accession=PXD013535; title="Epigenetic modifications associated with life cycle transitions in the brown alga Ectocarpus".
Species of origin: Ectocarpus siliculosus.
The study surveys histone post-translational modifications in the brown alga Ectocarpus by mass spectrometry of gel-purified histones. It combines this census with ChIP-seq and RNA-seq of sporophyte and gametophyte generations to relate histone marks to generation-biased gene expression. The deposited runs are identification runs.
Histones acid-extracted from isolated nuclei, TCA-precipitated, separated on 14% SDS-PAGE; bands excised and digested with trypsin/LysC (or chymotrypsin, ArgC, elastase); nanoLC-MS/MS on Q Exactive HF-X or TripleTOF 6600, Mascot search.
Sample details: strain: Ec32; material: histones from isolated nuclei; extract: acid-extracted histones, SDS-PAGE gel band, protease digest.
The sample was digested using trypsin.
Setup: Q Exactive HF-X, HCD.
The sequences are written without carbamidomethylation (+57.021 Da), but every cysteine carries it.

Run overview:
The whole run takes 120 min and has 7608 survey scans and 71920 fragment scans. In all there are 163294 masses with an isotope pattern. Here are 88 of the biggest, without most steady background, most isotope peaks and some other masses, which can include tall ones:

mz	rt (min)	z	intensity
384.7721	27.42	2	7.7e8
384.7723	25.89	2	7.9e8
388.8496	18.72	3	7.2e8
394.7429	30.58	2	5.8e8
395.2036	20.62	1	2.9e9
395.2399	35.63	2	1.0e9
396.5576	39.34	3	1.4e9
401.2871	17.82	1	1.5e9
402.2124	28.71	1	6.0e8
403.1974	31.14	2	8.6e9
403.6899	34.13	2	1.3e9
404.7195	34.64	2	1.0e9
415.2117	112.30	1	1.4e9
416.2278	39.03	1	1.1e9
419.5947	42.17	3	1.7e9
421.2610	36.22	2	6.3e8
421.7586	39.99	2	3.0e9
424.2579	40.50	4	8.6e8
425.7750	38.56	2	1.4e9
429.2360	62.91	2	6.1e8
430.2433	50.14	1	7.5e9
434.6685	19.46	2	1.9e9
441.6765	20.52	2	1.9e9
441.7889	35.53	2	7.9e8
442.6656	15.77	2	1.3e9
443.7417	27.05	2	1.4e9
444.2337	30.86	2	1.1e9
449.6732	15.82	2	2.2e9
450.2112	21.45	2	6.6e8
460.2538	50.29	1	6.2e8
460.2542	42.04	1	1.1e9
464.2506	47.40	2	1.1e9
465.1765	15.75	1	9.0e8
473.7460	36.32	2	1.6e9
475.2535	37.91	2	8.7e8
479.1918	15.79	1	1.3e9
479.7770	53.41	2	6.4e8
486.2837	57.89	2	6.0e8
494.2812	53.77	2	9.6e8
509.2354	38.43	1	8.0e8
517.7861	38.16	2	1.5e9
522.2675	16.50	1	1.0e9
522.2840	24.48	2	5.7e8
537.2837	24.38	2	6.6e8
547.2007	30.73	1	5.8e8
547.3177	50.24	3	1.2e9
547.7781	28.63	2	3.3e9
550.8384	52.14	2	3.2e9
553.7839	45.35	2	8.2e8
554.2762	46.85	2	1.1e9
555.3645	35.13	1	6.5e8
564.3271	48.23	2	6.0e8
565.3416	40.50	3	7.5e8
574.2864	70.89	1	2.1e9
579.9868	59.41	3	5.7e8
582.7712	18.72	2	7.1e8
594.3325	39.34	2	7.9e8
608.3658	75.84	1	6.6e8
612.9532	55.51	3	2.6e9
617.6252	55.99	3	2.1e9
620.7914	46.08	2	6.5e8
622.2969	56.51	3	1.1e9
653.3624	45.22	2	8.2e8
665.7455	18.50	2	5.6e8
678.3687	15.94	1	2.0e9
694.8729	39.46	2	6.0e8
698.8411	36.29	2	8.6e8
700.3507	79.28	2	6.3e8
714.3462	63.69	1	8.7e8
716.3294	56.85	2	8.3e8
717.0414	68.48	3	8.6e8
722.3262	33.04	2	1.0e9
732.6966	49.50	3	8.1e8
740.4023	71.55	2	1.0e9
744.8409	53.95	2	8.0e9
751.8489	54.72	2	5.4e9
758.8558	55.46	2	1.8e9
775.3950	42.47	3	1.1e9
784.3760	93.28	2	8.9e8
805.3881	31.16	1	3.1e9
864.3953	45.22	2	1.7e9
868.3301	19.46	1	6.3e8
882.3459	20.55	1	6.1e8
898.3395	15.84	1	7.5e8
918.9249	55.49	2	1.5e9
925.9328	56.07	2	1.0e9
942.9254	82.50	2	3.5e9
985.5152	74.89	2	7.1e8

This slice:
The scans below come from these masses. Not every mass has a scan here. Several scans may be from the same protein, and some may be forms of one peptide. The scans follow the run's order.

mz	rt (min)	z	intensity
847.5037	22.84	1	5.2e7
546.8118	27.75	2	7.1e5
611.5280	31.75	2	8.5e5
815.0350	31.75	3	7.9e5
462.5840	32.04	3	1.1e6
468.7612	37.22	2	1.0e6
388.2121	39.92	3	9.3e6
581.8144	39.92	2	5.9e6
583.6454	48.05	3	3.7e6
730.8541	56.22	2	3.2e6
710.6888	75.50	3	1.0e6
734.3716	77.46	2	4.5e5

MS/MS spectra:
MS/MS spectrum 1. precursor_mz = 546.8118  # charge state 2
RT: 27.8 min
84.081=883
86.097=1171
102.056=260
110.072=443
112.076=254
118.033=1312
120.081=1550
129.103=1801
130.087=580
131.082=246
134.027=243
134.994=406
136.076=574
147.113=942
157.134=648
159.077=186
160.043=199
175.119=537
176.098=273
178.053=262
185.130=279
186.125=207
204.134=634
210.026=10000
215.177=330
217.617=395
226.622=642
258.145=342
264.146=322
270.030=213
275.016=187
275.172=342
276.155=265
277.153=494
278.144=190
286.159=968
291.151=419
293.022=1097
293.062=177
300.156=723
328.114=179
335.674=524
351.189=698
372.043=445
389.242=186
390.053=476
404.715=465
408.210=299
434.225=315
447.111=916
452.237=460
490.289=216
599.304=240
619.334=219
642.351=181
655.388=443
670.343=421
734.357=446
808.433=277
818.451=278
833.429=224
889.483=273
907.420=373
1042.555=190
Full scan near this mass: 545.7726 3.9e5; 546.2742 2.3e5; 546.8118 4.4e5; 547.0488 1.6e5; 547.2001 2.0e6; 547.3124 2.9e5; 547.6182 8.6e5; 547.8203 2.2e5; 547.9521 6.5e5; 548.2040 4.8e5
Top candidate: RSQIGLYAGK (very likely, 90%)
Protein: Large ribosomal subunit protein bL28m (Esi_0098_0052, D7G9G5)
Ions assigned:
mz,ion
129.103,y(1)-18
86.097,immonium L/I
147.113,y(1)
84.081,immonium K-17
204.134,y(2)
130.087,y(1)-17
136.076,immonium Y
655.388,b(6)
275.172,y(3)
258.145,y(3)-17
818.451,b(7)
889.483,b(8)
186.125,y(2)-18

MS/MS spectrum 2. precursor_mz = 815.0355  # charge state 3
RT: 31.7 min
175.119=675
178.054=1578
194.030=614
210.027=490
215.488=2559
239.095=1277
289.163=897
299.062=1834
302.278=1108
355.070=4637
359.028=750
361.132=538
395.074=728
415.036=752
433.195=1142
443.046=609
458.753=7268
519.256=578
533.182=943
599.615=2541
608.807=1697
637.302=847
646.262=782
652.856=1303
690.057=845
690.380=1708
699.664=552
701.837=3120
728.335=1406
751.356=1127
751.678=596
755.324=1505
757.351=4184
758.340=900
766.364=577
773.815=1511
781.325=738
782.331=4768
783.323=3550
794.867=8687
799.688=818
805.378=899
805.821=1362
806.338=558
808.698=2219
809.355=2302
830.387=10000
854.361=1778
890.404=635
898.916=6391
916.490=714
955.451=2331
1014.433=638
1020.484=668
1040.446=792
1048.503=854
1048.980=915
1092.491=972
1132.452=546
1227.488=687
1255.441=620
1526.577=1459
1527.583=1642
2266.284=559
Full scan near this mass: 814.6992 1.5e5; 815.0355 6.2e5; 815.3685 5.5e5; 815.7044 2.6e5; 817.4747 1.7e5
Top candidate: GDSSGELHAGEGEGGADAGLRTEGGR via the M+1 peak (very likely, 90%)
Protein: Large ribosomal subunit protein bL28m (Esi_0098_0052, D7G9G5)
Ions assigned:
mz,ion
830.387,y(18)^2+
794.867,y(17)^2+
458.753,y(9)^2+
898.916,y(19)^2+
757.351,y(16)-18^2+
783.323,b(8)
701.837,y(15)^2+
955.451,y(20)^2+
808.698,precursor-18^3+
854.361,b(9)
608.807,y(13)^2+
1527.583,b(17) 13C
1526.577,b(17)
728.335,y(23)^3+
533.182,b(6)
289.163,y(3)
1048.503,y(22)^2+
1040.446,b(11)
646.262,b(7)
916.490,y(9)
175.119,y(1)
890.404,y(19)-17^2+
519.256,y(5)
766.364,y(16)^2+

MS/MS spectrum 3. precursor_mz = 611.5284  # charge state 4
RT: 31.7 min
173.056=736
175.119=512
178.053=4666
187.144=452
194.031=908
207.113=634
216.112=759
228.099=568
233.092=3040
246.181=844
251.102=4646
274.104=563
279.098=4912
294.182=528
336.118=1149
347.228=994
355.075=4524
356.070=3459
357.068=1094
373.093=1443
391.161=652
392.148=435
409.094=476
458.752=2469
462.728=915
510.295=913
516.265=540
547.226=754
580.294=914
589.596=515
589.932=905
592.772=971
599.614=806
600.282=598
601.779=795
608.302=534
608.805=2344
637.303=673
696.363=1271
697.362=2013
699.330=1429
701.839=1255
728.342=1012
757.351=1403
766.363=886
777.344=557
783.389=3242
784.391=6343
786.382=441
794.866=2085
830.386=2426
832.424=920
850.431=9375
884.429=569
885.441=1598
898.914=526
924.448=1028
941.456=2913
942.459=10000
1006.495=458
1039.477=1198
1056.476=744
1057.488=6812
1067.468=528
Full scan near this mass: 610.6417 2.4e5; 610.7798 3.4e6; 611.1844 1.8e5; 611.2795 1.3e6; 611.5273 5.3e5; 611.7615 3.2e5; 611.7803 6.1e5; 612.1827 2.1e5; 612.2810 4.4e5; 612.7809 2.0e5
Top candidate: GDSSGELHAGEGEGGADAGLRTEGGR via the M+1 peak (near certain, 99%)
Protein: Large ribosomal subunit protein bL28m (Esi_0098_0052, D7G9G5)
Ions assigned:
mz,ion
458.752,y(9)^2+
830.386,y(18)^2+
608.805,y(13)^2+
794.866,y(17)^2+
699.330,y(22)^3+
757.351,y(24)^3+
701.839,y(15)^2+
1039.477,y(22)-18^2+
728.342,y(23)^3+
580.294,y(12)^2+
766.363,y(16)^2+
599.614,y(19)^3+
173.056,b(2)
637.303,y(20)^3+
516.265,y(10)^2+
898.914,y(19)^2+
175.119,y(1)

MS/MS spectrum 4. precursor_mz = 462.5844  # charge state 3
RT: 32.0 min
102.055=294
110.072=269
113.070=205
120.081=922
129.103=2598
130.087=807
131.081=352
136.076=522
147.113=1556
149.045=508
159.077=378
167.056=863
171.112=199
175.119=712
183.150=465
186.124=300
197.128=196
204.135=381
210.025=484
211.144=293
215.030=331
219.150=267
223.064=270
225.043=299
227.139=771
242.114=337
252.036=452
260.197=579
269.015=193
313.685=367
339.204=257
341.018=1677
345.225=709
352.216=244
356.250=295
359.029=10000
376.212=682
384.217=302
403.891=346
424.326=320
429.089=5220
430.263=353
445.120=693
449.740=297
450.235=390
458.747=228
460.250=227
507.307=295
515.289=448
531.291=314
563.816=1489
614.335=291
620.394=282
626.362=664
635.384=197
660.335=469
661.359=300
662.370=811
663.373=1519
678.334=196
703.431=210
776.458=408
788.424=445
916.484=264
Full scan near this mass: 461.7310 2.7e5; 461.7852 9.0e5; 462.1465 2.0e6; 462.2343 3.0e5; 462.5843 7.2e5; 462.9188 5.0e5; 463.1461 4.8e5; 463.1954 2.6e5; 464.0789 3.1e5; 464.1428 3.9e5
Top candidate: ASTPLQKEADGIR (near certain, 99%)
Protein: Uncharacterized protein (Esi_0211_0025, D7FR78)
Ions assigned:
mz,ion
563.816,y(10)^2+
175.119,y(1)
345.225,y(3)
376.212,y(10)^3+
660.335,y(6)
515.289,y(9)^2+
788.424,y(7)
450.235,y(8)-17^2+
159.077,b(2)
131.081,a(2)
242.114,b(3)-18
531.291,y(5)
449.740,y(8)-18^2+
102.055,immonium E
614.335,y(11)^2+
916.484,y(8)
458.747,y(8)^2+
460.250,y(4)

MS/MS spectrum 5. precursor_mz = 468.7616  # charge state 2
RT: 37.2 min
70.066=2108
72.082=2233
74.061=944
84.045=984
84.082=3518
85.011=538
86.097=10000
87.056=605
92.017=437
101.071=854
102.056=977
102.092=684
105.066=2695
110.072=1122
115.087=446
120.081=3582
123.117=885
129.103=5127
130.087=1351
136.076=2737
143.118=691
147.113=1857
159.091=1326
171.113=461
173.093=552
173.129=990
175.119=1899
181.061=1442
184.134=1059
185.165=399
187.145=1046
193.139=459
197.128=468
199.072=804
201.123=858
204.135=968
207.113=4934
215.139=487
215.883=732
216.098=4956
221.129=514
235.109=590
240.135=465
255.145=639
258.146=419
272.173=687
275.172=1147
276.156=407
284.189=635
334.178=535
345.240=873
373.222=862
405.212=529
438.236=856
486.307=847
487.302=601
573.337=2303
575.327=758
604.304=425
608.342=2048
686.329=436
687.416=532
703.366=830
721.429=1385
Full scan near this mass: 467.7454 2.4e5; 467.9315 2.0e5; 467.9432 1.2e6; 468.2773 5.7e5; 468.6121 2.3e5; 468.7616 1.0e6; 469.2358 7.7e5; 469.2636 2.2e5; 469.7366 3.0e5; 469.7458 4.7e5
Relative to scan 1, this peptide measures about 156.10 Da lighter. Recurring here: that scan's y(1), y(2) and y(3).
Top candidate: SQIGLYAGK (near certain, 99%)
Protein: Large ribosomal subunit protein bL28m (Esi_0098_0052, D7G9G5)
Ions assigned:
mz,ion
86.097,immonium L/I
129.103,y(1)-18
216.098,b(2)
84.082,immonium K-17
136.076,immonium Y
608.342,y(6)
147.113,y(1)
721.429,y(7)
130.087,y(1)-17
275.172,y(3)
84.045,immonium Q-17
204.135,y(2)
438.236,y(4)
101.071,immonium Q
199.072,b(2)-17
334.178,internal-GLY
405.212,internal-GLYA
258.146,y(3)-17

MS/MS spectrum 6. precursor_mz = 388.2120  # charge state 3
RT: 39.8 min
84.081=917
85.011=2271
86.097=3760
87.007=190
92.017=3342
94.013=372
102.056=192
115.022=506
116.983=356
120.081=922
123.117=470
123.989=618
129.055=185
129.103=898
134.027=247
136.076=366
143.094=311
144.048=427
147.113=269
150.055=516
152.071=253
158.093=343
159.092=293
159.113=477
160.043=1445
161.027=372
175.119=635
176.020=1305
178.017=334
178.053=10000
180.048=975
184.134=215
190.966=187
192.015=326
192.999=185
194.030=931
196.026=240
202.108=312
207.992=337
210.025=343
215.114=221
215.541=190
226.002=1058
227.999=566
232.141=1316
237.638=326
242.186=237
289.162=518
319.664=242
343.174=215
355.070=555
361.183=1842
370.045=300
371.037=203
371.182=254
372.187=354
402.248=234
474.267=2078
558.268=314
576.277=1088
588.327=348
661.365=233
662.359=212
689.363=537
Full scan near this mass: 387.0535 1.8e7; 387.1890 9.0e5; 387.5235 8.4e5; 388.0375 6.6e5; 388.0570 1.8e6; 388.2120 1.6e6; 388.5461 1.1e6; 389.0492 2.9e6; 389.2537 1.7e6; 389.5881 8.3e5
Top candidate: KGGEFGIIEGR (near certain, 99%)
Protein: Uncharacterized protein (Esi_0211_0025, D7FR78)
Ions assigned:
mz,ion
86.097,immonium L/I
474.267,y(4)
361.183,y(3)
232.141,y(2)
576.277,b(6)
120.081,immonium F
84.081,immonium K-17
175.119,y(1)
689.363,b(7)
372.187,b(4)
158.093,y(1)-17
237.638,y(4)^2+
558.268,b(6)-18
661.365,a(7)
215.114,y(2)-17
343.174,y(3)-18
102.056,immonium E

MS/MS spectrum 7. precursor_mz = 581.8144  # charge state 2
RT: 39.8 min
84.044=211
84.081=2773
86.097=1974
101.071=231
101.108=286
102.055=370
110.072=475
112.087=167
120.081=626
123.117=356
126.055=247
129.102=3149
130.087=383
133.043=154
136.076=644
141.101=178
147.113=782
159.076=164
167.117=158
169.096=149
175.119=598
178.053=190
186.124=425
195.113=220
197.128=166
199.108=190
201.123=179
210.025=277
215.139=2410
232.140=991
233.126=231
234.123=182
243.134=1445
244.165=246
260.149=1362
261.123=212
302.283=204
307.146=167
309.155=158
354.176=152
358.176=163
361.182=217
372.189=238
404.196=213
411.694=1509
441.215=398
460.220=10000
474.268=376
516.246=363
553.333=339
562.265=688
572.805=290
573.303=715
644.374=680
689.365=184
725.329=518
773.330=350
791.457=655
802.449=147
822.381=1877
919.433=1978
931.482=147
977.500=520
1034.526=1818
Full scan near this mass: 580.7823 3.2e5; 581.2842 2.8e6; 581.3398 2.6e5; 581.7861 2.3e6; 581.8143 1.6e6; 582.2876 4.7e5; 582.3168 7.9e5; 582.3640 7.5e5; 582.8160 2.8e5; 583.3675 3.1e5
The same neutral mass as scan 6, at another charge and at about the same time. Recurring here: that scan's b(4), b(7), y(1), y(2), y(3) and y(4).
Top candidate: KGGEFGIIEGR (near certain, 99%)
Protein: Uncharacterized protein (Esi_0211_0025, D7FR78)
Ions assigned:
mz,ion
84.081,immonium K-17
86.097,immonium L/I
1034.526,y(10)
232.140,y(2)
573.303,precursor-17^2+
644.374,y(6)
120.081,immonium F
175.119,y(1)
977.500,y(9)
186.124,b(2)
474.268,y(4)
102.055,immonium E
572.805,precursor-18^2+
101.108,a(1)
372.189,b(4)
361.182,y(3)
84.044,immonium E-18
689.365,b(7)
112.087,immonium R-17
354.176,b(4)-18
169.096,b(2)-17
802.449,b(8)
931.482,b(9)

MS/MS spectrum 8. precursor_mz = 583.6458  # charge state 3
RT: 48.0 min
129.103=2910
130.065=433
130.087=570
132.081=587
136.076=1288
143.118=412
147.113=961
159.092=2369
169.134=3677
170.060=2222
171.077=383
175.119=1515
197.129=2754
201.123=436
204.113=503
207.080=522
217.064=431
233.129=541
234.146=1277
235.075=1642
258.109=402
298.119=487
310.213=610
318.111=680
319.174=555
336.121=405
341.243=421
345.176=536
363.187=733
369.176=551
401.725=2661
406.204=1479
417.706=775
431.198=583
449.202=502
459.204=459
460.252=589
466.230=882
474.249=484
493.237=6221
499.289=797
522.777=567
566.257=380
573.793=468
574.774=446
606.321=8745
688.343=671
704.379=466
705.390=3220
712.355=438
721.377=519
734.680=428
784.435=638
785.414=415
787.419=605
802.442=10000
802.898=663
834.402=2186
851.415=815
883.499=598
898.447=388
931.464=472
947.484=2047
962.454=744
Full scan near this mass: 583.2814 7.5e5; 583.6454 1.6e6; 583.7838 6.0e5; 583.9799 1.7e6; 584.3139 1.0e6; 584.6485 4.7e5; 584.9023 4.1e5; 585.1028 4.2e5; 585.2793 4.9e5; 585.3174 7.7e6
Top candidate: M[Oxidation]STLKEQLPVLSSGSR (near certain, 99%)
Protein: Uncharacterized protein (Esi_0211_0025, D7FR78)
Ions assigned:
mz,ion
802.442,y(8)
606.321,y(6)
493.237,y(5)
169.134,internal-PV-28
705.390,y(7)
197.129,internal-PV
401.725,y(8)^2+
834.402,b(7)
947.484,b(8)
235.075,b(2)
175.119,y(1)
406.204,y(4)
499.289,internal-LKEQ
417.706,b(7)^2+
318.111,b(3)-18
688.343,b(6)-18
784.435,y(8)-18
310.213,internal-LPV
431.198,b(4)-18
522.777,b(9)^2+
319.174,y(3)
345.176,internal-LSSG
207.080,a(2)
449.202,b(4)
474.249,b(8)^2+
201.123,internal-LS
217.064,b(2)-18
785.414,y(8)-17
336.121,b(3)
258.109,internal-EQ
171.077,b(2)-64

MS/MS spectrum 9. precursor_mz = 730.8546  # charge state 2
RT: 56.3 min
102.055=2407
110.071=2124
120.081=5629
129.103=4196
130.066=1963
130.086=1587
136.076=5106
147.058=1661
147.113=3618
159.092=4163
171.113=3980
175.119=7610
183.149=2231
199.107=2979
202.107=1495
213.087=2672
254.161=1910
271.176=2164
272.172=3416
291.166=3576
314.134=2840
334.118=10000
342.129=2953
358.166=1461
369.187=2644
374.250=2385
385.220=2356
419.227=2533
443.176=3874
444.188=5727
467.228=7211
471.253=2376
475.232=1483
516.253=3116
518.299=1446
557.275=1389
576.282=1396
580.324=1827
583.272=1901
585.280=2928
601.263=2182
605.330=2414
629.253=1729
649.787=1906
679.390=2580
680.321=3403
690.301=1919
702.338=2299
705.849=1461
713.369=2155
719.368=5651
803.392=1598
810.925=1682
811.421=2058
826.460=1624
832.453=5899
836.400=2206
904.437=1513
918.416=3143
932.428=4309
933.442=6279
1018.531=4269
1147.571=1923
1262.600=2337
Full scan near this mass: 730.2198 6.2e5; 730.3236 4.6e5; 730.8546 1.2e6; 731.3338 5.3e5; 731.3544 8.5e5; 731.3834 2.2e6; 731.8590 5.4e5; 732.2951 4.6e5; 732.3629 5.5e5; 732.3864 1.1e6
Top candidate: TPDEWLNSVQGSK (near certain, 99%)
Protein: Large ribosomal subunit protein bL28m (Esi_0098_0052, D7G9G5)
Ions assigned:
mz,ion
832.453,y(8)
719.368,y(7)
1018.531,y(9)
129.103,y(1)-18
159.092,immonium W
171.113,a(2)
443.176,b(4)
147.113,y(1)
291.166,y(3)
199.107,b(2)
342.129,internal-PDE
314.134,b(3)
419.227,y(4)
605.330,y(6)
102.055,immonium E
1262.600,y(11)
702.338,y(7)-17
601.263,a(5)
1147.571,y(10)
629.253,b(5)
130.086,y(1)-17
518.299,y(5)

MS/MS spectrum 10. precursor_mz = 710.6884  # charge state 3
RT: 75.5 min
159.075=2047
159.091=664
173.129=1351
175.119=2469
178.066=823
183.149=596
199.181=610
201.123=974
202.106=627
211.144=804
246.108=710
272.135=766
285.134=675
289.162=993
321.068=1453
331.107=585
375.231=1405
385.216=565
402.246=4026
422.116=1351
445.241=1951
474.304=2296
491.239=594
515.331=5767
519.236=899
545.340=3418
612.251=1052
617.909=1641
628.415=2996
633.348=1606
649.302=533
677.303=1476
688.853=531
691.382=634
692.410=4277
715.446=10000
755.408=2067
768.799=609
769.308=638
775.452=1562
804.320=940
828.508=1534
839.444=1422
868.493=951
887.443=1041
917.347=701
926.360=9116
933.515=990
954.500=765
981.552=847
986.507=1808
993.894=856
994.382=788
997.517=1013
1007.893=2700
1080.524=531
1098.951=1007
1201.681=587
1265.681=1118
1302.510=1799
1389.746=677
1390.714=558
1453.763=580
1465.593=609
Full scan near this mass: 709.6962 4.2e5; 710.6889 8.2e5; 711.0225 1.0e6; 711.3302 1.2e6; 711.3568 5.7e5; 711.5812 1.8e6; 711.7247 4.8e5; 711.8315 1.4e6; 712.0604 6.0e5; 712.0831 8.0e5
Top candidate: SASFFHPIVM[Oxidation]GTM[Oxidation]FAVSLR (near certain, 99%)
Protein: Uncharacterized protein (Esi_0211_0025, D7FR78)
Ions assigned:
mz,ion
692.410,y(6)
545.340,y(5)
175.119,y(1)
474.304,y(4)
159.075,b(2)
986.507,b(9)
677.303,b(6)
839.444,y(7)
375.231,y(3)
887.443,b(8)
997.517,y(9)
933.515,y(9)-64
519.236,internal-SFFH
246.108,b(3)
1453.763,y(13)

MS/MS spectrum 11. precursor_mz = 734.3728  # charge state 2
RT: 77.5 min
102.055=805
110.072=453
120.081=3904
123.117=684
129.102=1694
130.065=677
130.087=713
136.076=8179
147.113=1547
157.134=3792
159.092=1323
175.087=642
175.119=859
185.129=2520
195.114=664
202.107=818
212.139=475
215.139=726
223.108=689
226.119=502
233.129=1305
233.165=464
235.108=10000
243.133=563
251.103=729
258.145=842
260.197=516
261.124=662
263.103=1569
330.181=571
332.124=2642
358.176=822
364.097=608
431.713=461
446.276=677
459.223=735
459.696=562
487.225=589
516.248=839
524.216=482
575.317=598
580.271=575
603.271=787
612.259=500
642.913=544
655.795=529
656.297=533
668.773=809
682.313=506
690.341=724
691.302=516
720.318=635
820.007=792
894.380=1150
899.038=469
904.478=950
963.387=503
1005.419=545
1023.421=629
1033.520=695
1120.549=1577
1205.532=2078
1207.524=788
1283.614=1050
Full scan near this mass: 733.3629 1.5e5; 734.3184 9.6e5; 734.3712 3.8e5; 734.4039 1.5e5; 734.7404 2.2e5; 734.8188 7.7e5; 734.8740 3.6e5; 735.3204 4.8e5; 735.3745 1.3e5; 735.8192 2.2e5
Top candidate: ALYSETLDEWIK (near certain, 99%)
Protein: Large ribosomal subunit protein bL28m (Esi_0098_0052, D7G9G5)
Ions assigned:
mz,ion
136.076,immonium Y
157.134,a(2)
185.129,b(2)
129.102,y(1)-18
1120.549,y(9)
147.113,y(1)
159.092,immonium W
1283.614,y(10)
904.478,y(7)
102.055,immonium E
690.341,y(5)
130.087,y(1)-17
1033.520,y(8)
446.276,y(3)
575.317,y(4)
330.181,b(3)-18
260.197,y(2)

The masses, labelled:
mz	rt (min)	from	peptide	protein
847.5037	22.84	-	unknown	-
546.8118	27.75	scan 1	RSQIGLYAGK	Large ribosomal subunit protein bL28m (D7G9G5)
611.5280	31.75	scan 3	GDSSGELHAGEGEGGADAGLRTEGGR via the M+1 peak	Large ribosomal subunit protein bL28m (D7G9G5)
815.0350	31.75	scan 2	GDSSGELHAGEGEGGADAGLRTEGGR via the M+1 peak	Large ribosomal subunit protein bL28m (D7G9G5)
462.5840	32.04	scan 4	ASTPLQKEADGIR	Uncharacterized protein (D7FR78)
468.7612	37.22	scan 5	SQIGLYAGK	Large ribosomal subunit protein bL28m (D7G9G5)
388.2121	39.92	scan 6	KGGEFGIIEGR	Uncharacterized protein (D7FR78)
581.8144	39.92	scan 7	KGGEFGIIEGR	Uncharacterized protein (D7FR78)
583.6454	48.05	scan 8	M[Oxidation]STLKEQLPVLSSGSR	Uncharacterized protein (D7FR78)
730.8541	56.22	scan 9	TPDEWLNSVQGSK	Large ribosomal subunit protein bL28m (D7G9G5)
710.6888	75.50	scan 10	SASFFHPIVM[Oxidation]GTM[Oxidation]FAVSLR	Uncharacterized protein (D7FR78)
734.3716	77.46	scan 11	ALYSETLDEWIK	Large ribosomal subunit protein bL28m (D7G9G5)

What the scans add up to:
- Scans 1, 2, 3, 5, 9 and 11: 5 peptides of Large ribosomal subunit protein bL28m (Esi_0098_0052, D7G9G5). These scans cover residues 30-39, 66-77, 101-113 and 126-151 of its 154 residues.
- Scans 4, 6, 7, 8 and 10: 4 peptides of Uncharacterized protein (Esi_0211_0025, D7FR78). These scans cover residues 94-123 and 141-169 of its 322 residues.